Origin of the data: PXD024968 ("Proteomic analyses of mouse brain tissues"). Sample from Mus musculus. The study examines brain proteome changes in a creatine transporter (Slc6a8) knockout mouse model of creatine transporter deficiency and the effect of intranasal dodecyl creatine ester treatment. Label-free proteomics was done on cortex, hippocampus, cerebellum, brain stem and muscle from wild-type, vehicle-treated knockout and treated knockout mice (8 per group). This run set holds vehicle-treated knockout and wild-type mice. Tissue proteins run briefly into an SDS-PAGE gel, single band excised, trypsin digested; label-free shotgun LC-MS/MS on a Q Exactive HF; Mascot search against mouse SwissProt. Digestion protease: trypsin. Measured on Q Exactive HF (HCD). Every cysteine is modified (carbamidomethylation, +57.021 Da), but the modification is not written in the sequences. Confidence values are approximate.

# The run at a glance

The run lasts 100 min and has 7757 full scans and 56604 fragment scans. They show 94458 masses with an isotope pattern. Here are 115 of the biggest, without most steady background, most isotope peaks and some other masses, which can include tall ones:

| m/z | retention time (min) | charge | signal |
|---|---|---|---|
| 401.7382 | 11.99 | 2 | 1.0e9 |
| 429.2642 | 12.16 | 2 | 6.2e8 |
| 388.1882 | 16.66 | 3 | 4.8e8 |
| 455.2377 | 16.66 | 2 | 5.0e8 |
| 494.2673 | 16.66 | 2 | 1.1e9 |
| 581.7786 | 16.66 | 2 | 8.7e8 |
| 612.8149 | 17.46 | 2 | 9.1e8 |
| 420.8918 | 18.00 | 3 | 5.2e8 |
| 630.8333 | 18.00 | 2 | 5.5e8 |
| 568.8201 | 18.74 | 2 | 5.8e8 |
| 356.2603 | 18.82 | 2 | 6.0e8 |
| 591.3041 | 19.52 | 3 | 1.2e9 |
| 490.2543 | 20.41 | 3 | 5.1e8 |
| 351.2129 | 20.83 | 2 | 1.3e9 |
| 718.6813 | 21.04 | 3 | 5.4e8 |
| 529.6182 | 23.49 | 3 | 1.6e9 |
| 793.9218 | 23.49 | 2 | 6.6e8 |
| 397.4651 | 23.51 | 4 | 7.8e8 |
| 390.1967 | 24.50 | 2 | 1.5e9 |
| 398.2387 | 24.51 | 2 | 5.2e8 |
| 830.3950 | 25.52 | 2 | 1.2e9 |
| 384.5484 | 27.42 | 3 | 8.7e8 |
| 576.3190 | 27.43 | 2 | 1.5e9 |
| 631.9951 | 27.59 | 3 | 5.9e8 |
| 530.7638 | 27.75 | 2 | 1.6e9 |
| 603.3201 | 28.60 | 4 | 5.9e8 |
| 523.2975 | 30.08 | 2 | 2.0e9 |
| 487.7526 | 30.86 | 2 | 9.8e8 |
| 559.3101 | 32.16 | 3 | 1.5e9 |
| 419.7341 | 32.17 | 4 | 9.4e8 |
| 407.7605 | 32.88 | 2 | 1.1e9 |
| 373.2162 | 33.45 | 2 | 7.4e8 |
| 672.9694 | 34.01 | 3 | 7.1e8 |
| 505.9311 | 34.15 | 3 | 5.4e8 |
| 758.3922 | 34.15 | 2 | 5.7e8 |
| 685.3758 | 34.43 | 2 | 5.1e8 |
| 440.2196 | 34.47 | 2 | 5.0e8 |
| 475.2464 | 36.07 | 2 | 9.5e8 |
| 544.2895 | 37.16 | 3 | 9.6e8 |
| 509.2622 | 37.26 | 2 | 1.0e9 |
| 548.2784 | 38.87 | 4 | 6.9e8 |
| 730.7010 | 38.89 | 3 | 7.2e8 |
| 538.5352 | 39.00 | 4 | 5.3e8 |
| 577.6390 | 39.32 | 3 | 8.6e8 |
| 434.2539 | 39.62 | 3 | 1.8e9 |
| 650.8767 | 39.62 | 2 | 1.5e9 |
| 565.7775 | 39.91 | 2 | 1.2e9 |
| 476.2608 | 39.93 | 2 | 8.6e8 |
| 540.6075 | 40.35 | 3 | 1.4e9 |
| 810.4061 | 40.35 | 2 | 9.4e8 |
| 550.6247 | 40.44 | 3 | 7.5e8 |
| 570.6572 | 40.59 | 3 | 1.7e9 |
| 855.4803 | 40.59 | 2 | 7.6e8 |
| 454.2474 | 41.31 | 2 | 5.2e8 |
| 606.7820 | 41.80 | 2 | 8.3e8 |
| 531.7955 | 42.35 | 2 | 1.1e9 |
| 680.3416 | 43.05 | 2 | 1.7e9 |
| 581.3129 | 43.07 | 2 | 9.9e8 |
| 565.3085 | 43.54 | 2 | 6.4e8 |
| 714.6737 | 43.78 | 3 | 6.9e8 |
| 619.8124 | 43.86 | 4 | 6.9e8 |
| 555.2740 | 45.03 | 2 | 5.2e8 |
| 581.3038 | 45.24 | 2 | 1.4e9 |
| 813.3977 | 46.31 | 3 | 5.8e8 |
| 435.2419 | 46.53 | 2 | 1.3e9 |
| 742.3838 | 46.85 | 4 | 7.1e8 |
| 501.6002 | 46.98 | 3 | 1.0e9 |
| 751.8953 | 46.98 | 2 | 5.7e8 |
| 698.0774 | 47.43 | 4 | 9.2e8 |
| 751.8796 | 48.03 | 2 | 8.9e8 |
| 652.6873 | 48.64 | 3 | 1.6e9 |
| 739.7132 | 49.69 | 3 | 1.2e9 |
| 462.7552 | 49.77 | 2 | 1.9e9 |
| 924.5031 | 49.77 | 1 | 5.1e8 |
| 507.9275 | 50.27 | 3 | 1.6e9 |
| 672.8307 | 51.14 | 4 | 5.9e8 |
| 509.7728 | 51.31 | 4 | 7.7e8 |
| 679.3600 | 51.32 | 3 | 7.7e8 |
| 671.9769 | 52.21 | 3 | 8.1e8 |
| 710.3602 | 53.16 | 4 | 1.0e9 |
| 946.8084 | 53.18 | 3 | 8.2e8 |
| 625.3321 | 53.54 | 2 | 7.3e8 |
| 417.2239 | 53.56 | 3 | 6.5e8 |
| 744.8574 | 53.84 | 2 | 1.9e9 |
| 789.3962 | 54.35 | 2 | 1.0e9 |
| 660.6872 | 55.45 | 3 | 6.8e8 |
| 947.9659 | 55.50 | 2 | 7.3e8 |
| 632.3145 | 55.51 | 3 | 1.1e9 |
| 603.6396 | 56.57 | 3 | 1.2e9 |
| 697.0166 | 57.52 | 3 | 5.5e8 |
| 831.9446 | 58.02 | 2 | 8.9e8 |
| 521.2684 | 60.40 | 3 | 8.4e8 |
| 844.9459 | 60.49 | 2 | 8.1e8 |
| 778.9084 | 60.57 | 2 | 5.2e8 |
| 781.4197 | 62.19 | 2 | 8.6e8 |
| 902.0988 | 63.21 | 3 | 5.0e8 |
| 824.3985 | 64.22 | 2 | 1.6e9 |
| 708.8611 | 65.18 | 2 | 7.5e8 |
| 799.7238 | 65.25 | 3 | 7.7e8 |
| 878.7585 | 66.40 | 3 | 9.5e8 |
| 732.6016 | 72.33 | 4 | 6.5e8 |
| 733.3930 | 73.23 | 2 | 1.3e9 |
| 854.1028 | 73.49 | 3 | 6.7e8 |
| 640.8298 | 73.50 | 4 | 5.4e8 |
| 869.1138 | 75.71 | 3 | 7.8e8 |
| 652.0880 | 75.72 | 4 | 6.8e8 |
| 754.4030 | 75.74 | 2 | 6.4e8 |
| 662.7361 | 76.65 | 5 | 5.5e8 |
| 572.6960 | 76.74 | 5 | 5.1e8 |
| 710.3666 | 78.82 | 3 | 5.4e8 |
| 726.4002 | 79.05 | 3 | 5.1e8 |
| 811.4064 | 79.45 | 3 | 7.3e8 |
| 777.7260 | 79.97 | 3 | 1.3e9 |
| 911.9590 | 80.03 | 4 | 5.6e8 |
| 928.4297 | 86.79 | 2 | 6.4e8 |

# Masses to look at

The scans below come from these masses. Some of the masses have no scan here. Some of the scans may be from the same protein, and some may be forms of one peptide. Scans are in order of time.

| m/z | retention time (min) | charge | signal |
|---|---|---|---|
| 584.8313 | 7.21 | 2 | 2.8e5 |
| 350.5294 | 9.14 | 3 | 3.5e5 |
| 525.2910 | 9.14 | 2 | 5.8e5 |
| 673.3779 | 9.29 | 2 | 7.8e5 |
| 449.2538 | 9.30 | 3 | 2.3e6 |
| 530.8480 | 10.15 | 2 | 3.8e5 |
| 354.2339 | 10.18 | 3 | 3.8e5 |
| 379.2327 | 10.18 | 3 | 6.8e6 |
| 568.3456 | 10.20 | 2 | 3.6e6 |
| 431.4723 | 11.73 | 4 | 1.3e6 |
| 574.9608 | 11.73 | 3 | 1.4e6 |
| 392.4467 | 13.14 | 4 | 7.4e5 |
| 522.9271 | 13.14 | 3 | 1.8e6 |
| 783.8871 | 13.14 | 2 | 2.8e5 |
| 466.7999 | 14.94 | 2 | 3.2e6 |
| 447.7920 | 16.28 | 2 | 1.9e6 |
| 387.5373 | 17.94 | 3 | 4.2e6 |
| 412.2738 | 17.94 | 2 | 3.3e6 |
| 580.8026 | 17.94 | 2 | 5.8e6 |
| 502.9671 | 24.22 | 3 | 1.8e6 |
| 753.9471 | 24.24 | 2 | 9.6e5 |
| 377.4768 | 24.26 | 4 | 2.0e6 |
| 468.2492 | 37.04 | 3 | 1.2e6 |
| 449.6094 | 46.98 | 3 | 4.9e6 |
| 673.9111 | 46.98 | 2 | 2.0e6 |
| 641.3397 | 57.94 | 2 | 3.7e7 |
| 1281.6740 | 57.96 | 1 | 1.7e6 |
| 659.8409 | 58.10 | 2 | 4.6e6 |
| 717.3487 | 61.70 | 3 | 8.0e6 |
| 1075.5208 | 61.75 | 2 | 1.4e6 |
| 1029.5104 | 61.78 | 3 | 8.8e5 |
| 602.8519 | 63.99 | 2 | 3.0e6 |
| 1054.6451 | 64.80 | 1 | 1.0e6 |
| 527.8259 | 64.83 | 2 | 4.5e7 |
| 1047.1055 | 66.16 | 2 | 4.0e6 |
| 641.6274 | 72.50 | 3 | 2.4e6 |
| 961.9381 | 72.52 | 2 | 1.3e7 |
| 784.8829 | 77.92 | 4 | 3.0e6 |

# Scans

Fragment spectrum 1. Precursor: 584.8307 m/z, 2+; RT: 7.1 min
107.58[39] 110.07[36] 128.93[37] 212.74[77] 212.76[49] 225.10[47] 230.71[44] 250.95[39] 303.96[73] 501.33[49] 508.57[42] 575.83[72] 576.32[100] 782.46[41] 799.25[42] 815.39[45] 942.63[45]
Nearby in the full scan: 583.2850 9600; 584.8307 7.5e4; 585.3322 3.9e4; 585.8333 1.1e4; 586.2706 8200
Peak assignments: 501.33 = y4 | 225.10 = b2 | 575.83 = precursor-H2O^2 | 576.32 = precursor-NH3^2 | 110.07 = Imm-H
Likeliest peptide: HSVKTDGLRR
Confidence: about even, 60%
Could also be: none of these (about even, 40%)

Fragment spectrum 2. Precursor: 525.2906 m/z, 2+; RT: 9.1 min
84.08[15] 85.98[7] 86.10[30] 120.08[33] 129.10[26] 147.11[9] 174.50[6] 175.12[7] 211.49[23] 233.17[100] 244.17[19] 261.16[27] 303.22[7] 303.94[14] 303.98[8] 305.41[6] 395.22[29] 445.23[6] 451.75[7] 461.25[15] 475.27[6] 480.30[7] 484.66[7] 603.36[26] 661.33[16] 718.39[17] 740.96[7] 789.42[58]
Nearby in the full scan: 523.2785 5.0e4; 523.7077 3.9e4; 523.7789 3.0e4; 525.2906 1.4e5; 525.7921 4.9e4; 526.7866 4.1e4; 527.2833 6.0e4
Peak assignments: 147.11 = y1 | 303.22 = y2 | 603.36 = y5 | 718.39 = y6 | 789.42 = y7 | 395.22 = y7^2 | 451.75 = y8^2 | 261.16 = b2 | 129.10 = y1-H2O | 233.17 = a2 | 84.08 = Imm-K-NH3 | 86.10 = Imm-L/I | 120.08 = Imm-F
Likeliest peptide: FIADGKDRK
Confidence: almost certain, 99%

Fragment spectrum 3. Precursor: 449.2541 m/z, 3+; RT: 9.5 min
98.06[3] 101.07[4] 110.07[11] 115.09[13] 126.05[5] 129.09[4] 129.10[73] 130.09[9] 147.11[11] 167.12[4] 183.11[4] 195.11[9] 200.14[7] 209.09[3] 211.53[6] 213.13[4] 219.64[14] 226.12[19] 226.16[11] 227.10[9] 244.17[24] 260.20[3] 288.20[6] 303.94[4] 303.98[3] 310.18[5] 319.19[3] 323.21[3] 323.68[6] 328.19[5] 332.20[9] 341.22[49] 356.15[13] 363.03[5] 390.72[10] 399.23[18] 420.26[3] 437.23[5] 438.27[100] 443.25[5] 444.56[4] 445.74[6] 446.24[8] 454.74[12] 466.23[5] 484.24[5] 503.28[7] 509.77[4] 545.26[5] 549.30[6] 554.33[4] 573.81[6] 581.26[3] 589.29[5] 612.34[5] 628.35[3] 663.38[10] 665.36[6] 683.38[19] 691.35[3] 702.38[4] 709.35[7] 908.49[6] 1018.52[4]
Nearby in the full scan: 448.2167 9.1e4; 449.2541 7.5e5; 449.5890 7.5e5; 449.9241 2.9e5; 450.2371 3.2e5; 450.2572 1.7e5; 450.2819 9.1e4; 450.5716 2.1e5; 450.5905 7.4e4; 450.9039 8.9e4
Peak assignments: 147.11 = y1 | 244.17 = y2 | 341.22 = y3 | 438.27 = y4 | 219.64 = y4^2 | 663.38 = y6 | 332.20 = y6^2 | 1018.52 = y9 | 509.77 = y9^2 | 573.81 = y10^2 | 200.14 = b2 | 554.33 = b5 | 683.38 = b6 | 390.72 = b7^2 | 908.49 = b8 | 454.74 = b8^2 | 503.28 = b9^2 | 129.10 = y1-H2O | 130.09 = y1-NH3 | 226.16 = y2-H2O | 323.21 = y3-H2O | 420.26 = y4-H2O | 549.30 = y5-NH3 | 323.68 = y6-NH3^2 | 183.11 = b2-NH3 | 665.36 = b6-H2O | 445.74 = b8-H2O^2 | 446.24 = b8-NH3^2 | 443.25 = precursor-H2O^3 | 167.12 = internal-PP-CO | 195.11 = internal-PP | 209.09 = internal-PE-H2O | 226.12 = internal-PQ | 227.10 = internal-PE | 356.15 = internal-PEE | 484.24 = internal-KPEE | 581.26 = internal-PEEPQ | 101.07 = Imm-Q
Likeliest peptide: AKKPEEPQPPPK
Confidence: almost certain, 99%

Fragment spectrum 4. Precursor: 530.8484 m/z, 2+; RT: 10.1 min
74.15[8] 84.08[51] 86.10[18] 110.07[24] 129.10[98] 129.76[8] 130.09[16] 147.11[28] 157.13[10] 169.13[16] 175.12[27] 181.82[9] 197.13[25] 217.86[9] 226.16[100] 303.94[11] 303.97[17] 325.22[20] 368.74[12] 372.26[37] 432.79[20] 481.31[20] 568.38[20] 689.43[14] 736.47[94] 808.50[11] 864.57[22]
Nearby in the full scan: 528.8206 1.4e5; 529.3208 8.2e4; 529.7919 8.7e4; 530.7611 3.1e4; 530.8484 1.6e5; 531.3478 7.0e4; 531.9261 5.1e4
Peak assignments: 147.11 = y1 | 372.26 = y3 | 568.38 = y5 | 736.47 = y7 | 368.74 = y7^2 | 864.57 = y8 | 432.79 = y8^2 | 481.31 = y9^2 | 197.13 = b2 | 325.22 = b3 | 689.43 = b7 | 129.10 = y1-H2O | 130.09 = y1-NH3 | 169.13 = a2 | 226.16 = internal-PK | 84.08 = Imm-K-NH3
Likeliest peptide: VPKPAPVPKK
Confidence: almost certain, 99%

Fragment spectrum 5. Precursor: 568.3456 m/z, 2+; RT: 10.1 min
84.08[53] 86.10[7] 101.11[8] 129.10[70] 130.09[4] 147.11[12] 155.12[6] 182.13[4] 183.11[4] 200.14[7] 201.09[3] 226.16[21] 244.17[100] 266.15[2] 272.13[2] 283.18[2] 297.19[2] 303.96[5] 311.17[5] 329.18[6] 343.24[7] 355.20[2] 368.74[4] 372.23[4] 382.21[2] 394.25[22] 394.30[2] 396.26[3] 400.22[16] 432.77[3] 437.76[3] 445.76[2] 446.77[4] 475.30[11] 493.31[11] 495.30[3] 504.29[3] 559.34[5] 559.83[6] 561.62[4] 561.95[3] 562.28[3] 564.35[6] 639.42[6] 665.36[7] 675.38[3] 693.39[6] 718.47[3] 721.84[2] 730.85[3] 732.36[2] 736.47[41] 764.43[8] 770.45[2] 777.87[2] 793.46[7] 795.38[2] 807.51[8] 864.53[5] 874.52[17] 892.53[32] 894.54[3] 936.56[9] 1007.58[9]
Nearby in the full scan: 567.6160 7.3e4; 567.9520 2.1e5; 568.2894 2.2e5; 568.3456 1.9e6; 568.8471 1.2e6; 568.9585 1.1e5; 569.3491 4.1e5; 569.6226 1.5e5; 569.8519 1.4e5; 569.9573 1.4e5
Peak assignments: 147.11 = y1 | 244.17 = y2 | 343.24 = y3 | 639.42 = y6 | 736.47 = y7 | 368.74 = y7^2 | 807.51 = y8 | 936.56 = y9 | 1007.58 = y10 | 504.29 = y10^2 | 200.14 = b2 | 329.18 = b3 | 400.22 = b4 | 665.36 = b7 | 793.46 = b8 | 892.53 = b9 | 446.77 = b9^2 | 495.30 = b10^2 | 129.10 = y1-H2O | 130.09 = y1-NH3 | 226.16 = y2-H2O | 182.13 = b2-H2O | 183.11 = b2-NH3 | 311.17 = b3-H2O | 382.21 = b4-H2O | 874.52 = b9-H2O | 437.76 = b9-H2O^2 | 101.11 = a1 | 372.23 = a4 | 864.53 = a9 | 559.34 = precursor-H2O^2 | 559.83 = precursor-NH3^2 | 201.09 = internal-AE | 266.15 = internal-APP | 272.13 = internal-AEA | 297.19 = internal-PAK | 394.25 = internal-PPAK | 396.26 = internal-PAKV | 493.31 = internal-PPAKV | 84.08 = Imm-K-NH3
Likeliest peptide: KAEAPPAKVPK
Confidence: almost certain, 99%

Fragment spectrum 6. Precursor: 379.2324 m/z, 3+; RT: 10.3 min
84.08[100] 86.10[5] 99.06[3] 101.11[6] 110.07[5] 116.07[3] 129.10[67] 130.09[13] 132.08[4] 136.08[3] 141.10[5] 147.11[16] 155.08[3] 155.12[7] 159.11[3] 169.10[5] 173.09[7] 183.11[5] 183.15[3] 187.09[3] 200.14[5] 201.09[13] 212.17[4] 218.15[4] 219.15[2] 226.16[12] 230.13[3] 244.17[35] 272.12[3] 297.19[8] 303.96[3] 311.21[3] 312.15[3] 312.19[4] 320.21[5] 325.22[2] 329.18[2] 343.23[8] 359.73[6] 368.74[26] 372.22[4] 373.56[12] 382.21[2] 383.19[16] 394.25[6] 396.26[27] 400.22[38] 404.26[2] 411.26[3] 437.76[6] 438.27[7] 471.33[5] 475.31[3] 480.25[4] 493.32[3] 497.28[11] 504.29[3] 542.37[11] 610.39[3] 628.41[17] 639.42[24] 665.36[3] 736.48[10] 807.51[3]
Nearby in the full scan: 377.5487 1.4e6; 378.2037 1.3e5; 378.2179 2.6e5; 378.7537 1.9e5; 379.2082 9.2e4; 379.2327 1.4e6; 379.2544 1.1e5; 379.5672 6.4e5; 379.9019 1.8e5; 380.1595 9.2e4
Same neutral mass as scan 5, in a different charge state and at about the same time. Shared peaks include scan 5's y1, y2, y3, y6, y7, y7^2, y8 and y10^2.
Peak assignments: 147.11 = y1 | 244.17 = y2 | 343.23 = y3 | 471.33 = y4 | 542.37 = y5 | 639.42 = y6 | 320.21 = y6^2 | 736.48 = y7 | 368.74 = y7^2 | 807.51 = y8 | 404.26 = y8^2 | 504.29 = y10^2 | 200.14 = b2 | 329.18 = b3 | 400.22 = b4 | 497.28 = b5 | 665.36 = b7 | 129.10 = y1-H2O | 130.09 = y1-NH3 | 226.16 = y2-H2O | 325.22 = y3-H2O | 183.11 = b2-NH3 | 312.15 = b3-NH3 | 382.21 = b4-H2O | 383.19 = b4-NH3 | 480.25 = b5-NH3 | 437.76 = b9-H2O^2 | 101.11 = a1 | 372.22 = a4 | 373.56 = precursor-NH3^3 | 141.10 = internal-AP-CO | 169.10 = internal-AP | 173.09 = internal-AE-CO | 201.09 = internal-AE | 272.12 = internal-AEA | 297.19 = internal-PAK | 394.25 = internal-PPAK | 396.26 = internal-PAKV | 493.32 = internal-PPAKV | 84.08 = Imm-K-NH3
Likeliest peptide: KAEAPPAKVPK
Confidence: almost certain, 99%

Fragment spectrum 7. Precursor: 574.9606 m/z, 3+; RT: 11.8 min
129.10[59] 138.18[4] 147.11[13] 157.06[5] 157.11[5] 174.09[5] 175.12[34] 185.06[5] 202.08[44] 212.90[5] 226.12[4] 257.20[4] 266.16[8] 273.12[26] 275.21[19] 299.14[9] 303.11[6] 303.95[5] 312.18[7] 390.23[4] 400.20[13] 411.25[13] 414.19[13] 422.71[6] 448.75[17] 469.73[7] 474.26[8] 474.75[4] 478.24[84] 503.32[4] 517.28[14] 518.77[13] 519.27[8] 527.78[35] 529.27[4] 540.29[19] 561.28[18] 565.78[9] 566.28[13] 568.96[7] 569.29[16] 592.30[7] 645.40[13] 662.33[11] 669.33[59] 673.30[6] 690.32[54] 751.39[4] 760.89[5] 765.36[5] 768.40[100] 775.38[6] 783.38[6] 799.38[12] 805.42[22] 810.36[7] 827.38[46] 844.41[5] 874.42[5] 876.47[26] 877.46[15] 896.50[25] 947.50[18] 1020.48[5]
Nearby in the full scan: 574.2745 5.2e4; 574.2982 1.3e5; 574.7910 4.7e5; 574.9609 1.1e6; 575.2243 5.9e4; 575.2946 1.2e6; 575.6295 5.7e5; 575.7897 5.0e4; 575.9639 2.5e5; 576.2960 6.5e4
Peak assignments: 175.12 = y1 | 312.18 = y2 | 411.25 = y3 | 540.29 = y4 | 669.33 = y5 | 768.40 = y6 | 896.50 = y7 | 448.75 = y7^2 | 517.28 = y8^2 | 561.28 = b4 | 690.32 = b5 | 827.38 = b6 | 414.19 = b6^2 | 478.24 = b7^2 | 527.78 = b8^2 | 592.30 = b9^2 | 157.11 = y1-H2O | 775.38 = y12-NH3^2 | 673.30 = b5-NH3 | 810.36 = b6-NH3 | 469.73 = b7-NH3^2 | 518.77 = b8-H2O^2 | 519.27 = b8-NH3^2 | 662.33 = a5 | 799.38 = a6 | 568.96 = precursor-H2O^3 | 569.29 = precursor-NH3^3 | 266.16 = internal-HK
Likeliest peptide: RFQEEHKVEEVHR
Confidence: almost certain, 99%

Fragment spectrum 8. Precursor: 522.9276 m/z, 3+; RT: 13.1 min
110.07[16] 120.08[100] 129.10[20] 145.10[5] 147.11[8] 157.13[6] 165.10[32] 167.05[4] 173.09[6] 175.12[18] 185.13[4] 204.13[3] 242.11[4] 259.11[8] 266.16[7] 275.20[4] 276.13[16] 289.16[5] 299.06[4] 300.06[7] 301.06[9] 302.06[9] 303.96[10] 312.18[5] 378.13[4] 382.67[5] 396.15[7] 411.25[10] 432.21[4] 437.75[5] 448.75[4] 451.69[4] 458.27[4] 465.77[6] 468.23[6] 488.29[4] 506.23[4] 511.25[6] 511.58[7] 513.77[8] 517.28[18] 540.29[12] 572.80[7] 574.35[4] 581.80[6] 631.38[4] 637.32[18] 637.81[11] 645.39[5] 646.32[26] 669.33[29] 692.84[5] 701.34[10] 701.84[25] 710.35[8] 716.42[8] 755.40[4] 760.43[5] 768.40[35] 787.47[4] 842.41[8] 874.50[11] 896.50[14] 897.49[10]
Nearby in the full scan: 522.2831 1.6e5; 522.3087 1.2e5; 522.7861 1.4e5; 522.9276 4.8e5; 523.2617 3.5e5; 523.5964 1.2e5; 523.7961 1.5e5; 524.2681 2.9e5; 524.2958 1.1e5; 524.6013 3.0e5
Compared with scan 7, the neutral mass is about 156.10 Da lighter. Recurring here: that scan's y2, y3, y4, y5, y6, y7, y7^2 and y8^2.
Peak assignments: 175.12 = y1 | 312.18 = y2 | 411.25 = y3 | 540.29 = y4 | 669.33 = y5 | 768.40 = y6 | 896.50 = y7 | 448.75 = y7^2 | 517.28 = y8^2 | 581.80 = y9^2 | 646.32 = y10^2 | 710.35 = y11^2 | 276.13 = b2 | 572.80 = y9-H2O^2 | 637.32 = y10-H2O^2 | 637.81 = y10-NH3^2 | 701.34 = y11-H2O^2 | 701.84 = y11-NH3^2 | 259.11 = b2-NH3 | 266.16 = internal-HK | 396.15 = internal-EEH | 110.07 = Imm-H | 120.08 = Imm-F
Likeliest peptide: FQEEHKVEEVHR
Confidence: almost certain, 99%

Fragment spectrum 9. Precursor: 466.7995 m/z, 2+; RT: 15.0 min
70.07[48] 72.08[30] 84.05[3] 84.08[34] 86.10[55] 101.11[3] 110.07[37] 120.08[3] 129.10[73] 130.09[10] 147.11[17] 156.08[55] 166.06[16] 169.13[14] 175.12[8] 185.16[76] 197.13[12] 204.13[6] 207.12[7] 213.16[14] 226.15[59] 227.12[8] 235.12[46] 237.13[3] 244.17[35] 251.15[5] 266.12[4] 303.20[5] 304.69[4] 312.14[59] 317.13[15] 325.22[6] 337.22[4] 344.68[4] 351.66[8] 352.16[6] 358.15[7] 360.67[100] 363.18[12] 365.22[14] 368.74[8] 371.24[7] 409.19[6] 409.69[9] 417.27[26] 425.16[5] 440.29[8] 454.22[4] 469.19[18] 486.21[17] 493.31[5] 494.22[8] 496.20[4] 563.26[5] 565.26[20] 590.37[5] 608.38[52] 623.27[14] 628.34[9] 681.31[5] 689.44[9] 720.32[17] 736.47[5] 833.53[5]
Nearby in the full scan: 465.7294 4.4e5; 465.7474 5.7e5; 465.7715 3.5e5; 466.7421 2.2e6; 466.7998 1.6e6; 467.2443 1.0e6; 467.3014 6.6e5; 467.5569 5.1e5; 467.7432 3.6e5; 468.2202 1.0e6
Compared with scan 4, this peptide measures about 128.10 Da lighter. The peaks in common include that scan's b2, b3, b7 and y1. Moved by the same mass, divided by the ion's charge: that scan's y3 to 244.17 (y2 here), y5 to 440.29 (y4 here), y7 to 608.38 (y6 here), y7^2 to 304.69 (y6^2 here), y8 to 736.47 (y7 here).
Peak assignments: 147.11 = y1 | 244.17 = y2 | 440.29 = y4 | 608.38 = y6 | 304.69 = y6^2 | 736.47 = y7 | 368.74 = y7^2 | 833.53 = y8 | 417.27 = y8^2 | 197.13 = b2 | 325.22 = b3 | 493.31 = b5 | 590.37 = b6 | 689.44 = b7 | 129.10 = y1-H2O | 130.09 = y1-NH3 | 226.15 = y2-H2O | 169.13 = a2 | 365.22 = internal-PAPV | 70.07 = Imm-P | 72.08 = Imm-V | 84.08 = Imm-K-NH3 | 101.11 = Imm-K
Likeliest peptide: VPKPAPVPK
Confidence: almost certain, 99%
Likely interfering peptide: LVPHQMAH (2+, m/z 466.74): 156.08 = y1 | 213.16 = b2 | 227.12 = y2 | 358.15 = y3 | 486.21 = y4 | 623.27 = y5 | 720.32 = y6

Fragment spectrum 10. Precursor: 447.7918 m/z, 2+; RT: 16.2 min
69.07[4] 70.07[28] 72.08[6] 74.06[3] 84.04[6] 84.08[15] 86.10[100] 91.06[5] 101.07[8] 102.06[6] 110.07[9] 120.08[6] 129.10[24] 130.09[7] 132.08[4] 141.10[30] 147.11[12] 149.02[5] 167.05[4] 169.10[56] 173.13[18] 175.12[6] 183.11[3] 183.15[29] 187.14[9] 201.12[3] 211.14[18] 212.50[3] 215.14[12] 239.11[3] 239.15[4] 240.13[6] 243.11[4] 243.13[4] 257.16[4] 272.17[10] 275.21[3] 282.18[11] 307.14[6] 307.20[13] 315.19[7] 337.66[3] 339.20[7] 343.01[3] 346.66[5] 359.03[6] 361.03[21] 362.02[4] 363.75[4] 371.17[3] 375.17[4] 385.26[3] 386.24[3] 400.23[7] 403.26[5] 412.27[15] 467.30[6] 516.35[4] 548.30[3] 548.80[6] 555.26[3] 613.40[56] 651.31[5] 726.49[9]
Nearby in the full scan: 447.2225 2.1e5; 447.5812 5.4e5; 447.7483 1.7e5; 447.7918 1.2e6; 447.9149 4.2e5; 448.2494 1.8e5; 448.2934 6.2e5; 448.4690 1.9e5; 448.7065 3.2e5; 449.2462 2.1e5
Peak assignments: 147.11 = y1 | 275.21 = y2 | 403.26 = y3 | 516.35 = y4 | 613.40 = y5 | 307.20 = y5^2 | 726.49 = y6 | 363.75 = y6^2 | 412.27 = y7^2 | 169.10 = b2 | 282.18 = b3 | 129.10 = y1-H2O | 130.09 = y1-NH3 | 385.26 = y3-H2O | 386.24 = y3-NH3 | 141.10 = a2 | 183.15 = internal-PL-CO | 211.14 = internal-PL | 257.16 = internal-QK | 339.20 = internal-PIQ | 467.30 = internal-PIQK | 70.07 = Imm-P | 84.04 = Imm-Q-NH3 | 84.08 = Imm-K-NH3 | 86.10 = Imm-L/I | 101.07 = Imm-Q
Likeliest peptide: APLPIQKK
Confidence: almost certain, 99%

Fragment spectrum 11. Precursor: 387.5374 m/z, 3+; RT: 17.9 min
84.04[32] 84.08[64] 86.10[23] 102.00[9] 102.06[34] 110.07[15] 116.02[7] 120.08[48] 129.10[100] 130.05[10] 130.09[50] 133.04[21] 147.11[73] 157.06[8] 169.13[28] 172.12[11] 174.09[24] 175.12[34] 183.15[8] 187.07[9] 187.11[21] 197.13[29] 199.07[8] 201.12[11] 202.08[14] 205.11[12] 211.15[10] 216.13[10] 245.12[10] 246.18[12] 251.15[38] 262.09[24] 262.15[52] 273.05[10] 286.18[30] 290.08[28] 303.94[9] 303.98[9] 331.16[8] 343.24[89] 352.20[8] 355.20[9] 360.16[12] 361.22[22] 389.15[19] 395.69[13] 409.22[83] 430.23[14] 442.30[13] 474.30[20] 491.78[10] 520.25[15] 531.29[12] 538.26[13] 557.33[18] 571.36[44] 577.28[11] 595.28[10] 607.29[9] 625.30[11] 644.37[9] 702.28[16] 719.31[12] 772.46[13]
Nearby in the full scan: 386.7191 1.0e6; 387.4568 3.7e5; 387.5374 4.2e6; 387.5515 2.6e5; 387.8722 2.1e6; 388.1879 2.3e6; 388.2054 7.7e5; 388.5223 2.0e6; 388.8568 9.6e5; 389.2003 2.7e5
Peak assignments: 147.11 = y1 | 246.18 = y2 | 343.24 = y3 | 172.12 = y3^2 | 442.30 = y4 | 557.33 = y5 | 772.46 = y7 | 290.08 = b2 | 389.15 = b3 | 719.31 = b6 | 360.16 = b6^2 | 129.10 = y1-H2O | 130.09 = y1-NH3 | 491.78 = y9-H2O^2 | 702.28 = b6-NH3 | 133.04 = a1 | 262.09 = a2 | 331.16 = internal-SKD | 84.04 = Imm-E-H2O | 84.08 = Imm-K-NH3 | 102.06 = Imm-E
Likeliest peptide: CEVSKDVPVK
Confidence: almost certain, 99%
Likely interfering peptide: LHTESGEFSR (3+, m/z 388.19): 175.12 = y1 | 251.15 = b2 | 262.15 = y2 | 352.20 = b3 | 409.22 = y3 | 538.26 = y4 | 595.28 = y5 | 625.30 = b6

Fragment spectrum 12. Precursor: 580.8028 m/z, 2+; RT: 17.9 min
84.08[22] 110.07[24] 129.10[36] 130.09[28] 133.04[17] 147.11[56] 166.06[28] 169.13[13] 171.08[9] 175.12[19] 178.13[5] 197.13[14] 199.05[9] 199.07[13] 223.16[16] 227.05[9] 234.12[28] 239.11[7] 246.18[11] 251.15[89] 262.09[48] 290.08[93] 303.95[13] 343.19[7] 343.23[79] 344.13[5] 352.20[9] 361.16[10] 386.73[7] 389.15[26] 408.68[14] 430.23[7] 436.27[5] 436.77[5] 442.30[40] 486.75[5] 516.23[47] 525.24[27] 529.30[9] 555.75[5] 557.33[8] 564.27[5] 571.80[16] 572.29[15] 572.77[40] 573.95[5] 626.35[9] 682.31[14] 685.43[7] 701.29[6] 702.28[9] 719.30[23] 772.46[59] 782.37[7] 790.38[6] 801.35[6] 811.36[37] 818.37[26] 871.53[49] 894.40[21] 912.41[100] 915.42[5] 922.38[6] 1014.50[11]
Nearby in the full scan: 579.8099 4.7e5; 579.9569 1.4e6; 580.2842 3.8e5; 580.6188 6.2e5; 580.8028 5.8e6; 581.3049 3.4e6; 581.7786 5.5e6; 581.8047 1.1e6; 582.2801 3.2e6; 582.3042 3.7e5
The same neutral mass as scan 11, at another charge and at about the same time. The peaks in common include scan 11's b3, b6, y1, y2, y3, y4, y5 and y7.
Peak assignments: 147.11 = y1 | 246.18 = y2 | 343.23 = y3 | 442.30 = y4 | 557.33 = y5 | 685.43 = y6 | 772.46 = y7 | 386.73 = y7^2 | 871.53 = y8 | 436.27 = y8^2 | 290.08 = b2 | 389.15 = b3 | 719.30 = b6 | 818.37 = b7 | 915.42 = b8 | 1014.50 = b9 | 129.10 = y1-H2O | 130.09 = y1-NH3 | 701.29 = b6-H2O | 702.28 = b6-NH3 | 801.35 = b7-NH3 | 133.04 = a1 | 262.09 = a2 | 361.16 = a3 | 790.38 = a7 | 571.80 = precursor-H2O^2 | 572.29 = precursor-NH3^2 | 169.13 = internal-VP-CO | 197.13 = internal-VP | 430.23 = internal-VSKD | 84.08 = Imm-K-NH3 | 436.77 = y8^2 13C
Likeliest peptide: CEVSKDVPVK
Confidence: almost certain, 99%
Likely interfering peptide: LHTESGEFSR (2+, m/z 581.78): 175.12 = y1 | 251.15 = b2 | 352.20 = b3 | 682.31 = y6 | 811.36 = y7 | 912.41 = y8

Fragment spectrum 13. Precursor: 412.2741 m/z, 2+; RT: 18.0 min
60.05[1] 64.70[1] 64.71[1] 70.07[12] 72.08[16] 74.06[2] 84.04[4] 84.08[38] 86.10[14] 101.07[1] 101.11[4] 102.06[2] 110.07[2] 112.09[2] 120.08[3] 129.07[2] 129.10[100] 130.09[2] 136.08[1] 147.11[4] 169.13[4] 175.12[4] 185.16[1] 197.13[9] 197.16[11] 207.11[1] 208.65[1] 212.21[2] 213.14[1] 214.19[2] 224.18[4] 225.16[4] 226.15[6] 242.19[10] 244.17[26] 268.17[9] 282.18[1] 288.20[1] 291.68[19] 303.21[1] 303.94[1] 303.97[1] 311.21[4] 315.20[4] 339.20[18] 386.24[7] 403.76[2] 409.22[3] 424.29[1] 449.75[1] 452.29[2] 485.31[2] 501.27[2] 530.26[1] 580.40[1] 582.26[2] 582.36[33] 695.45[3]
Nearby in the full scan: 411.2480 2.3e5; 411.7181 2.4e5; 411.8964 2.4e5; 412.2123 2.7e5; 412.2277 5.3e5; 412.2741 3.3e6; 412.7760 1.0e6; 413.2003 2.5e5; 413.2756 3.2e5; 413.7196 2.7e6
Peak assignments: 147.11 = y1 | 244.17 = y2 | 315.20 = y3 | 386.24 = y4 | 485.31 = y5 | 582.36 = y6 | 291.68 = y6^2 | 695.45 = y7 | 242.19 = b2 | 129.10 = y1-H2O | 130.09 = y1-NH3 | 226.15 = y2-H2O | 224.18 = b2-H2O | 225.16 = b2-NH3 | 282.18 = b6-NH3^2 | 101.11 = a1 | 214.19 = a2 | 403.76 = precursor-NH3^2 | 169.13 = internal-PV-CO | 197.13 = internal-PV | 268.17 = internal-PVA | 339.20 = internal-PVAA | 70.07 = Imm-P | 72.08 = Imm-V | 84.08 = Imm-K-NH3 | 86.10 = Imm-L/I
Likeliest peptide: KLPVAAPK
Confidence: almost certain, 99%

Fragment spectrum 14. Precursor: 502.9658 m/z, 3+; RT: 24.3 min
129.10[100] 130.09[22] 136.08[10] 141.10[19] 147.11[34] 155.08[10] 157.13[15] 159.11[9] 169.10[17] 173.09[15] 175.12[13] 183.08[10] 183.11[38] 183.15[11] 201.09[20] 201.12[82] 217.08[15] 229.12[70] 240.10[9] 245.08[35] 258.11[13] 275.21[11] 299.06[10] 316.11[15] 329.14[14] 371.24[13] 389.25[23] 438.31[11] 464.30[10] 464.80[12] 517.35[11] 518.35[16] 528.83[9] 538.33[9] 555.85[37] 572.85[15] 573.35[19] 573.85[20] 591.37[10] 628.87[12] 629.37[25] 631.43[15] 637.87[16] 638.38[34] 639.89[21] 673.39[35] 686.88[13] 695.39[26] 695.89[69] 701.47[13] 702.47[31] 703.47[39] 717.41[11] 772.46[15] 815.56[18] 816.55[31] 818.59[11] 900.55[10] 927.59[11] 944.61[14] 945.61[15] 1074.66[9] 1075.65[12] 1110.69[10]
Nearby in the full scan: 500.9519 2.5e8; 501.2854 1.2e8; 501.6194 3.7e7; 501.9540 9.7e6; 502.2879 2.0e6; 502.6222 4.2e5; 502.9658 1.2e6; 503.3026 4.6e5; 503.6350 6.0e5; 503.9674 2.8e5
Peak assignments: 147.11 = y1 | 275.21 = y2 | 673.39 = y6 | 772.46 = y7 | 900.55 = y8 | 1110.69 = y10 | 555.85 = y10^2 | 591.37 = y11^2 | 639.89 = y12^2 | 229.12 = b2 | 129.10 = y1-H2O | 130.09 = y1-NH3 | 201.12 = a2 | 438.31 = internal-PLKV
Likeliest peptide: VEPAPLKVPTAEKK
Confidence: almost certain, 99%

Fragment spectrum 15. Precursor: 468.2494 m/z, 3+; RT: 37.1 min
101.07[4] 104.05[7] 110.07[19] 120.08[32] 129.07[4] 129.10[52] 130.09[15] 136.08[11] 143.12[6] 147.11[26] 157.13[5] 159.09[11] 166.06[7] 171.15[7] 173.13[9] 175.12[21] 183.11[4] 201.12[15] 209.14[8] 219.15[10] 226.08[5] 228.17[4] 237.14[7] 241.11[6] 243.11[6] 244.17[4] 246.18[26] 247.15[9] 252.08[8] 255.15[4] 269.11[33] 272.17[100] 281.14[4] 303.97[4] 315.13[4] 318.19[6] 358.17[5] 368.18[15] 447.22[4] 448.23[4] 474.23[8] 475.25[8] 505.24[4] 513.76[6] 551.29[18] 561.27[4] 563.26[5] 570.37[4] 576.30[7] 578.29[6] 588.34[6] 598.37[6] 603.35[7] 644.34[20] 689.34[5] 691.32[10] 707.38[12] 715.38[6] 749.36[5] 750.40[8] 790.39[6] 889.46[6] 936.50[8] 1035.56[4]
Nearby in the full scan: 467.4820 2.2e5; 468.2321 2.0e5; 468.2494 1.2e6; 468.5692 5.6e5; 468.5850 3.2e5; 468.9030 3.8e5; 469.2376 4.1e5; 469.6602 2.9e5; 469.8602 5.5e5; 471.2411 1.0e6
Peak assignments: 147.11 = y1 | 246.18 = y2 | 475.25 = y4 | 603.35 = y5 | 936.50 = y7 | 1035.56 = y8 | 269.11 = b2 | 368.18 = b3 | 129.10 = y1-H2O | 130.09 = y1-NH3 | 228.17 = y2-H2O | 241.11 = a2 | 358.17 = internal-KND | 505.24 = internal-FKND | 576.30 = internal-WFKN | 104.05 = Imm-M | 110.07 = Imm-H | 120.08 = Imm-F | 159.09 = Imm-W
Likeliest peptide: MHVVWFKNDVK
Confidence: almost certain, 99%
Likely interfering peptide: VFAENQAGLSDPR (3+, m/z 468.57): 175.12 = y1 | 247.15 = b2 | 272.17 = y2 | 447.22 = b4 | 474.23 = y4 | 561.27 = b5 | 644.34 = y6 | 715.38 = y7

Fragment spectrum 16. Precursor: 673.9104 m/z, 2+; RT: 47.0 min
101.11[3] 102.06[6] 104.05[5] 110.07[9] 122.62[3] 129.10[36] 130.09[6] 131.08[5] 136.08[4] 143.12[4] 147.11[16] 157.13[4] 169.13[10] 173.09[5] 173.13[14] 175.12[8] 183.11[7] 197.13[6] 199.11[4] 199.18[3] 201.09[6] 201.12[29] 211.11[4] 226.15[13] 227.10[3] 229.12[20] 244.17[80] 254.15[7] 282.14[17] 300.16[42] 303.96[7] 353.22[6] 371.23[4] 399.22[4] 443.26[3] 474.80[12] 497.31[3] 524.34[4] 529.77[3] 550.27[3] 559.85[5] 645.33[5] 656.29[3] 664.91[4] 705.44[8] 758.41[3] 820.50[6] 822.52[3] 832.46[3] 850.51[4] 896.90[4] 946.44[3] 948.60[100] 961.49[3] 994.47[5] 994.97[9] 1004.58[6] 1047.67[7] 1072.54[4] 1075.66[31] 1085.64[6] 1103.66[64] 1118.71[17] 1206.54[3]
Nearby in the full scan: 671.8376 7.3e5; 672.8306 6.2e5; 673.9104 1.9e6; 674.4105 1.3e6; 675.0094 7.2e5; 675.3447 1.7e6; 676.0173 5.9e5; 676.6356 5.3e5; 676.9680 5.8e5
Peak assignments: 147.11 = y1 | 244.17 = y2 | 497.31 = y5 | 948.60 = y9 | 474.80 = y9^2 | 1047.67 = y10 | 524.34 = y10^2 | 1118.71 = y11 | 559.85 = y11^2 | 229.12 = b2 | 300.16 = b3 | 399.22 = b4 | 850.51 = b8 | 1004.58 = b10 | 1103.66 = b11 | 129.10 = y1-H2O | 130.09 = y1-NH3 | 226.15 = y2-H2O | 211.11 = b2-H2O | 282.14 = b3-H2O | 1085.64 = b11-H2O | 102.06 = a1 | 201.12 = a2 | 371.23 = a4 | 822.52 = a8 | 1075.66 = a11 | 664.91 = precursor-H2O^2 | 169.13 = internal-VP-CO | 197.13 = internal-VP | 254.15 = internal-VPG | 353.22 = internal-VPGV | 101.11 = Imm-K
Likeliest peptide: EVAVPVRVPGVPK
Confidence: almost certain, 99%

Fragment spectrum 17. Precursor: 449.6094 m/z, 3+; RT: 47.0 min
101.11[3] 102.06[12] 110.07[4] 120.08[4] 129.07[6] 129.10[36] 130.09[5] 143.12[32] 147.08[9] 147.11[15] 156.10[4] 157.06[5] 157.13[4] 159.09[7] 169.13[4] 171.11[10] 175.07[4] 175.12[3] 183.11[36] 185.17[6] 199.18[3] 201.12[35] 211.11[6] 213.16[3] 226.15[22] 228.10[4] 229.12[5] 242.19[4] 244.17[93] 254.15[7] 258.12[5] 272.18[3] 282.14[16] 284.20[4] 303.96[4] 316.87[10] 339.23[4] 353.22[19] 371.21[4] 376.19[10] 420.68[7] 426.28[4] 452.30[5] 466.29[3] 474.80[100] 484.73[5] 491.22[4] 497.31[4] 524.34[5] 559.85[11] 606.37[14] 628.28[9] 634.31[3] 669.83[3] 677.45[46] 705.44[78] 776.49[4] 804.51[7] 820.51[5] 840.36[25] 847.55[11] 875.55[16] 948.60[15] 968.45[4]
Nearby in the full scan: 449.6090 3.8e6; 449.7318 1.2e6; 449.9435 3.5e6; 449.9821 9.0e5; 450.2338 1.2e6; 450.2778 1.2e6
Same neutral mass as scan 16, at another charge and at about the same time. The peaks in common include scan 16's b2, y1, y2, y5, y9, y9^2, y10^2 and y11^2.
Peak assignments: 147.11 = y1 | 244.17 = y2 | 497.31 = y5 | 426.28 = y8^2 | 948.60 = y9 | 474.80 = y9^2 | 524.34 = y10^2 | 559.85 = y11^2 | 229.12 = b2 | 129.10 = y1-H2O | 130.09 = y1-NH3 | 226.15 = y2-H2O | 466.29 = y9-NH3^2 | 211.11 = b2-H2O | 282.14 = b3-H2O | 102.06 = a1 | 201.12 = a2 | 254.15 = internal-VPG | 452.30 = internal-VPVR | 606.37 = internal-PVRVPG | 101.11 = Imm-K
Likeliest peptide: EVAVPVRVPGVPK
Confidence: almost certain, 99%

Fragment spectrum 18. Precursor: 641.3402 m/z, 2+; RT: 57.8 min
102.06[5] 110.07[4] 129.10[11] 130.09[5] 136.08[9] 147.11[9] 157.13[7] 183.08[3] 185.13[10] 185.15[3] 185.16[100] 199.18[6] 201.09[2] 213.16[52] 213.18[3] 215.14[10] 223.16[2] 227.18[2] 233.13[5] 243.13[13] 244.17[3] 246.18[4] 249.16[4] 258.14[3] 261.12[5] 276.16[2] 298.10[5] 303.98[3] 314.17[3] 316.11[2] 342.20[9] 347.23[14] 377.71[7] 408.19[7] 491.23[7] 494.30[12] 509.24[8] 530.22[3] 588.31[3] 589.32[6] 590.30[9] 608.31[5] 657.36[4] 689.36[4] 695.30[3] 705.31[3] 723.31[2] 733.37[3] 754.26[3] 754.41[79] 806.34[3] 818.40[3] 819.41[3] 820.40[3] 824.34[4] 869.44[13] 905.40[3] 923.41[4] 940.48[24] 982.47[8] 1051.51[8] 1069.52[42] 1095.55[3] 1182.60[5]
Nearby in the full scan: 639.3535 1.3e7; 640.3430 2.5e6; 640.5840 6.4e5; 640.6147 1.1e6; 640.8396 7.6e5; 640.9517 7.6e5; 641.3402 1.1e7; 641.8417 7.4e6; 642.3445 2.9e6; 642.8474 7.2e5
Peak assignments: 147.11 = y1 | 246.18 = y2 | 347.23 = y3 | 494.30 = y4 | 657.36 = y5 | 754.41 = y6 | 377.71 = y6^2 | 869.44 = y7 | 940.48 = y8 | 1069.52 = y9 | 1182.60 = y10 | 213.16 = b2 | 342.20 = b3 | 129.10 = y1-H2O | 130.09 = y1-NH3 | 1051.51 = y9-H2O | 185.16 = a2 | 183.08 = internal-EA-H2O | 201.09 = internal-EA | 215.14 = internal-LE-CO | 233.13 = internal-PY-CO | 243.13 = internal-LE | 261.12 = internal-PY | 298.10 = internal-EAD-H2O | 314.17 = internal-LEA | 316.11 = internal-EAD | 408.19 = internal-PYF | 509.24 = internal-PYFT | 608.31 = internal-PYFTV | 102.06 = Imm-E | 136.08 = Imm-Y
Likeliest peptide: VLEADPYFTVK
Confidence: almost certain, 99%

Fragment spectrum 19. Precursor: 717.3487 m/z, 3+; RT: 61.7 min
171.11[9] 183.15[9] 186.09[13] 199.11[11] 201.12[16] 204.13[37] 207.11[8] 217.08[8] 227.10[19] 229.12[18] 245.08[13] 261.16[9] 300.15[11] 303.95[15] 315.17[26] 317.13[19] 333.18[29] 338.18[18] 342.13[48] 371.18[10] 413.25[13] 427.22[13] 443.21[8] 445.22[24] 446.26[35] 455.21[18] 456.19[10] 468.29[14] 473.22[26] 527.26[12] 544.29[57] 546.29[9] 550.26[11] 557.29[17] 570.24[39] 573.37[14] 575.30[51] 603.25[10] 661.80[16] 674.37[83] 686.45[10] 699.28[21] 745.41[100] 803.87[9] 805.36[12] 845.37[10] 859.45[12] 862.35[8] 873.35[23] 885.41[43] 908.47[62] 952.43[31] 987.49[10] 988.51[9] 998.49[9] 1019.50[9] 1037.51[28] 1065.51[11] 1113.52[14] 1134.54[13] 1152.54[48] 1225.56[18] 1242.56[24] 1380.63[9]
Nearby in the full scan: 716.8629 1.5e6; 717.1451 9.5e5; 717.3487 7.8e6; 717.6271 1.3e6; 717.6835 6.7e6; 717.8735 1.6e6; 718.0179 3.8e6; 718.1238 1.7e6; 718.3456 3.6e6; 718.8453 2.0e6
Peak assignments: 204.13 = y2 | 333.18 = y3 | 446.26 = y4 | 575.30 = y5 | 674.37 = y6 | 745.41 = y7 | 908.47 = y8 | 1037.51 = y9 | 1152.54 = y10 | 1380.63 = y12 | 803.87 = y14^2 | 413.25 = b4 | 544.29 = b5 | 885.41 = b8 | 443.21 = b8^2 | 998.49 = b9 | 1113.52 = b10 | 1242.56 = b11 | 315.17 = y3-H2O | 557.29 = y5-H2O | 1019.50 = y9-H2O | 1134.54 = y10-H2O | 527.26 = b5-NH3 | 171.11 = internal-AV | 186.09 = internal-NA | 199.11 = internal-PE-CO | 201.12 = internal-DI-CO | 217.08 = internal-ED-CO | 227.10 = internal-PE | 229.12 = internal-DI | 245.08 = internal-ED | 300.15 = internal-AVE | 317.13 = internal-NAM | 342.13 = internal-PED | 445.22 = internal-KNAM | 455.21 = internal-PEDI | 570.24 = internal-PEDID | 699.28 = internal-PEDIDE
Likeliest peptide: VKNAMPEDIDEYAVEIEGK
Confidence: almost certain, 99%
Likely interfering peptide: LPCIFICENNR (2+, m/z 718.34): 371.18 = b3 | 805.36 = y6 | 952.43 = y7 | 1065.51 = y8

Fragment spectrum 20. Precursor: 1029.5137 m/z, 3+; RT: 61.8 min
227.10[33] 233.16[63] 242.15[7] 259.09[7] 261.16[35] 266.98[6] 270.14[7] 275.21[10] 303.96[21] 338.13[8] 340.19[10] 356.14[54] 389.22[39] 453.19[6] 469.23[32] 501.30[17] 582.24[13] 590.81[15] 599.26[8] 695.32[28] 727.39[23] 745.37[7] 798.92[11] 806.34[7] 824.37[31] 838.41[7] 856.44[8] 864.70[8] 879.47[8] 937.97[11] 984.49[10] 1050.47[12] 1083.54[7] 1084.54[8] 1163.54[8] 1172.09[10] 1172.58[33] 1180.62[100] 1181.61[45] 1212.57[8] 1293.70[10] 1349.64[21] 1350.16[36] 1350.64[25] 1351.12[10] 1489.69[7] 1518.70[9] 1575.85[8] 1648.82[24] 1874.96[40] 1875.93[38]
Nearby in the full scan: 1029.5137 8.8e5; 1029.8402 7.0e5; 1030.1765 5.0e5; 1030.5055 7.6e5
Peak assignments: 275.21 = y2 | 501.30 = y4 | 727.39 = y6 | 856.44 = y7 | 984.49 = y8 | 1180.62 = y10 | 590.81 = y10^2 | 1293.70 = y11 | 1648.82 = y14 | 1874.96 = y16 | 937.97 = y16^2 | 1172.09 = y20^2 | 1349.64 = y23^2 | 261.16 = b2 | 389.22 = b3 | 1083.54 = b9 | 1212.57 = b10 | 242.15 = y4-H2O^2 | 824.37 = b7-NH3 | 1518.70 = b13-NH3 | 233.16 = a2 | 227.10 = internal-PE | 259.09 = internal-EE | 338.13 = internal-PEE-H2O | 340.19 = internal-PEL | 356.14 = internal-PEE | 469.23 = internal-EPEL | 582.24 = internal-PEEPE | 695.32 = internal-PEEPEL | 1084.54 = b9 13C
Likeliest peptide: FIQPEEPELEPEPEEIPVQEPEPEKK
Confidence: highly likely, 90%

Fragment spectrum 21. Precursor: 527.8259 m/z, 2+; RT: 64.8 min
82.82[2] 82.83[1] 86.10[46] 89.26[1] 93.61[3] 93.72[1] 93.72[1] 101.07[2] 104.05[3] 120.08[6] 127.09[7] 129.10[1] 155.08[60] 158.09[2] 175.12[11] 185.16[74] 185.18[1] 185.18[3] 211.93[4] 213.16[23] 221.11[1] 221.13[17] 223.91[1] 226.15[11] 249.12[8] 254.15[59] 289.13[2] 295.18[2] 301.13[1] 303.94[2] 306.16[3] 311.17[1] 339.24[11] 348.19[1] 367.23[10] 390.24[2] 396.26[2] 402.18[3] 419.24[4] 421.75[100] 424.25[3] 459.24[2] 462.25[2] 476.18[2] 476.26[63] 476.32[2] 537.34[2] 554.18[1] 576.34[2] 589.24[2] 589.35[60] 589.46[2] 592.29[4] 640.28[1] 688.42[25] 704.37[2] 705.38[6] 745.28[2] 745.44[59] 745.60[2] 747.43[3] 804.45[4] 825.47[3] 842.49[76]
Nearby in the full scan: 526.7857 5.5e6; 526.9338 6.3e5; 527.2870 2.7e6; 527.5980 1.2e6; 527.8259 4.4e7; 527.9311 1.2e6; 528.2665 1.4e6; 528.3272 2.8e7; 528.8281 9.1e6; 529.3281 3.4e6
Peak assignments: 175.12 = y1 | 306.16 = y2 | 419.24 = y3 | 476.26 = y4 | 589.35 = y5 | 295.18 = y5^2 | 688.42 = y6 | 745.44 = y7 | 842.49 = y8 | 421.75 = y8^2 | 213.16 = b2 | 367.23 = b4 | 158.09 = y1-NH3 | 289.13 = y2-NH3 | 459.24 = y4-NH3 | 825.47 = y8-NH3 | 185.16 = a2 | 339.24 = a4 | 127.09 = internal-PG-CO | 155.08 = internal-PG | 254.15 = internal-VPG | 424.25 = internal-PGVIG | 537.34 = internal-PGVIGL | 86.10 = Imm-L/I | 104.05 = Imm-M
Likeliest peptide: IVPGVIGLMR
Confidence: almost certain, 99%

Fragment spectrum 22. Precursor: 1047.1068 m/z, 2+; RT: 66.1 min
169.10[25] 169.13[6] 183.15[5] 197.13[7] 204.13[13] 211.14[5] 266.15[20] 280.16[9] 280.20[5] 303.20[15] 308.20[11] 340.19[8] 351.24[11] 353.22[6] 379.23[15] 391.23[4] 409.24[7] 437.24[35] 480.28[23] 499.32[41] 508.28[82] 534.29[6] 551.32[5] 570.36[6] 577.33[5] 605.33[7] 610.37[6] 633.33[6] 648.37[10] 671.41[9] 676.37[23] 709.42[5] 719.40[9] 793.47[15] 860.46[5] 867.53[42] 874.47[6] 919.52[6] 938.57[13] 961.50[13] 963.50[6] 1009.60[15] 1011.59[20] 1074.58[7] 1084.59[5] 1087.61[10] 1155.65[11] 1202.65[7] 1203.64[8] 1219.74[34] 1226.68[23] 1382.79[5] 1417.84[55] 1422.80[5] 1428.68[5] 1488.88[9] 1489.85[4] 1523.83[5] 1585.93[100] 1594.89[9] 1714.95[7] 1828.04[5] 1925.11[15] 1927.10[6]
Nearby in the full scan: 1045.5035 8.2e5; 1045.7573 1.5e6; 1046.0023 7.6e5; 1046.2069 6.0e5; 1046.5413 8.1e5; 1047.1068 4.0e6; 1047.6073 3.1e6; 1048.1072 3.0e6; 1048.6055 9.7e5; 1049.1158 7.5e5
Peak assignments: 204.13 = y2 | 303.20 = y3 | 499.32 = y5 | 570.36 = y6 | 671.41 = y7 | 867.53 = y9 | 938.57 = y10 | 1009.60 = y11 | 1219.74 = y13 | 610.37 = y13^2 | 1417.84 = y15 | 709.42 = y15^2 | 1488.88 = y16 | 1585.93 = y17 | 793.47 = y17^2 | 1828.04 = y19 | 1925.11 = y20 | 1011.59 = y21^2 | 169.10 = b2 | 266.15 = b3 | 379.23 = b4 | 508.28 = b5 | 605.33 = b6 | 676.37 = b7 | 874.47 = b9 | 1084.59 = b11 | 1155.65 = b12 | 1226.68 = b13 | 1422.80 = b15 | 1523.83 = b16 | 1594.89 = b17 | 351.24 = a4 | 480.28 = a5 | 577.33 = a6 | 648.37 = a7 | 169.13 = internal-PV-CO | 183.15 = internal-PI-CO | 197.13 = internal-PV | 211.14 = internal-PI | 308.20 = internal-PPI | 340.19 = internal-PIE | 353.22 = internal-PIAA | 409.24 = internal-PTPI | 437.24 = internal-PPIE | 534.29 = internal-PPIEP | 551.32 = internal-PTPIAA
Likeliest peptide: APPIEPAPTPIAAPVTAPVVGK
Confidence: almost certain, 99%

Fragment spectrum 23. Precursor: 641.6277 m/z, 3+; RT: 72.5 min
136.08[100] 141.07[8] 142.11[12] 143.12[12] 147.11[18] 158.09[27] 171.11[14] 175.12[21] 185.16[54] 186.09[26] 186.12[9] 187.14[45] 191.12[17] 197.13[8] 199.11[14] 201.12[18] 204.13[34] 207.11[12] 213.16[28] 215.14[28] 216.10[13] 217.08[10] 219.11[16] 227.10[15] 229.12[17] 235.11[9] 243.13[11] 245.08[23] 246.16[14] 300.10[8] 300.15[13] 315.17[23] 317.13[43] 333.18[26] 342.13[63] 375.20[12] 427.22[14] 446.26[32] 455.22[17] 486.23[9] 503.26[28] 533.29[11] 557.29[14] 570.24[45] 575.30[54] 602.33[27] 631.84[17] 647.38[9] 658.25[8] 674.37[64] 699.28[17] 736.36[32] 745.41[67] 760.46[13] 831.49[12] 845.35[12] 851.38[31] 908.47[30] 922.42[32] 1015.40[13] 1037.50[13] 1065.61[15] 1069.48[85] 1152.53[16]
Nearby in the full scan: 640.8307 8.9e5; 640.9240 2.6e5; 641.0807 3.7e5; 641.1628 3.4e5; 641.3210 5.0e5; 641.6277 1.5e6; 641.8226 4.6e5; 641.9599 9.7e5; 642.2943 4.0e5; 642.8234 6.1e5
Compared with scan 19, the neutral mass is about 227.16 Da lighter. The peaks in common include that scan's y3, y4, y5, y6, y7, y8, y9 and y10. Moved by the same mass: scan 19's b4 to 186.09 (b2 here), b5 to 317.13 (b3 here), b8 to 658.25 (b6 here), b11 to 1015.40 (b9 here).
Peak assignments: 147.11 = y1 | 204.13 = y2 | 333.18 = y3 | 446.26 = y4 | 575.30 = y5 | 674.37 = y6 | 745.41 = y7 | 908.47 = y8 | 1037.50 = y9 | 1152.53 = y10 | 186.09 = b2 | 317.13 = b3 | 658.25 = b6 | 1015.40 = b9 | 186.12 = y2-H2O | 315.17 = y3-H2O | 557.29 = y5-H2O | 300.10 = b3-NH3 | 158.09 = a2 | 300.15 = internal-AVE | 342.13 = internal-PED | 455.22 = internal-PEDI | 570.24 = internal-PEDID | 699.28 = internal-PEDIDE | 136.08 = Imm-Y
Likeliest peptide: NAMPEDIDEYAVEIEGK
Confidence: almost certain, 99%

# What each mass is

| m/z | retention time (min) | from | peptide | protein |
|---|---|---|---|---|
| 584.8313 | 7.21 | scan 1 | HSVKTDGLRR (uncertain) | Ttn, if the peptide is right |
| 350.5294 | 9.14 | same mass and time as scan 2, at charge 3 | FIADGKDRK | Ttn |
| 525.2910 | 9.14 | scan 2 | FIADGKDRK | Ttn |
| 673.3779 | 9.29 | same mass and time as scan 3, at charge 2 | AKKPEEPQPPPK | Ttn |
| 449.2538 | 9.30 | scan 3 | AKKPEEPQPPPK | Ttn |
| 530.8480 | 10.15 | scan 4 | VPKPAPVPKK | Ttn |
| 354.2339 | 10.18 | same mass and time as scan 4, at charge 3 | VPKPAPVPKK | Ttn |
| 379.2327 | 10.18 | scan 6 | KAEAPPAKVPK | Ttn |
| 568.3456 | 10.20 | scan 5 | KAEAPPAKVPK | Ttn |
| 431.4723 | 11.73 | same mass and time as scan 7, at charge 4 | RFQEEHKVEEVHR | Ttn |
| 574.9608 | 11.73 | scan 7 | RFQEEHKVEEVHR | Ttn |
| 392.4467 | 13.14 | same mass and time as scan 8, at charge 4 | FQEEHKVEEVHR | Ttn |
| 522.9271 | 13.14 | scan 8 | FQEEHKVEEVHR | Ttn |
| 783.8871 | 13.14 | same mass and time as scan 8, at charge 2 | FQEEHKVEEVHR | Ttn |
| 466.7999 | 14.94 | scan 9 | VPKPAPVPK | Ttn |
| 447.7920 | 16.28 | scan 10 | APLPIQKK | Ttn |
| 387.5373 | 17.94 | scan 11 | CEVSKDVPVK | Ttn |
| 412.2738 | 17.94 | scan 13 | KLPVAAPK | Ttn |
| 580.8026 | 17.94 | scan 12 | CEVSKDVPVK | Ttn |
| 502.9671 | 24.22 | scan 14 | VEPAPLKVPTAEKK | Ttn |
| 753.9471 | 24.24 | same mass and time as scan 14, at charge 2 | VEPAPLKVPTAEKK | Ttn |
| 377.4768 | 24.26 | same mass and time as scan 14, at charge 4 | VEPAPLKVPTAEKK | Ttn |
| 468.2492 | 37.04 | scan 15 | MHVVWFKNDVK | Ttn |
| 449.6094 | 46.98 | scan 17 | EVAVPVRVPGVPK | Ttn |
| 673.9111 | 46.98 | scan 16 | EVAVPVRVPGVPK | Ttn |
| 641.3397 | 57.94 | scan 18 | VLEADPYFTVK | Ttn |
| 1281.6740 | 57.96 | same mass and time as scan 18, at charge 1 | VLEADPYFTVK | Ttn |
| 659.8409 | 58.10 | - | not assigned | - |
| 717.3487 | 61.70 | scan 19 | VKNAMPEDIDEYAVEIEGK | Ttn |
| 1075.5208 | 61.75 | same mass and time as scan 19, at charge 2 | VKNAMPEDIDEYAVEIEGK | Ttn |
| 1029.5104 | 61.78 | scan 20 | FIQPEEPELEPEPEEIPVQEPEPEKK | Ttn |
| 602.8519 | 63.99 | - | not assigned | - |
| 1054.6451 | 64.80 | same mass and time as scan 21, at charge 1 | IVPGVIGLMR | Ttn |
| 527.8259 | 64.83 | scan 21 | IVPGVIGLMR | Ttn |
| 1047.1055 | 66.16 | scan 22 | APPIEPAPTPIAAPVTAPVVGK | Ttn |
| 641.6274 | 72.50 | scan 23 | NAMPEDIDEYAVEIEGK | Ttn |
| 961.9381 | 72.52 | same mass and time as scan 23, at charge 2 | NAMPEDIDEYAVEIEGK | Ttn |
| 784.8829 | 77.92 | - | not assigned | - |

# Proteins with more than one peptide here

- Scans 2, 3, 4, 5, 6, 7, 8, 9, 10, 11, 12, 13, 14, 15, 16, 17, 18, 19, 20, 21, 22 and 23: 19 peptides of Titin (Ttn, A2ASS6). These scans cover residues 10697-10704, 10762-10774, 11083-11092, 11222-11232, 11342-11354, 11827-11834, 12636-12661, 12709-12722, 12763-12774, 12824-12845, 12955-12963, 13047-13056, 13155-13173, 13391-13401, 13447-13457 and 13473-13482 of its 35213 residues. Scan 1 may belong here too.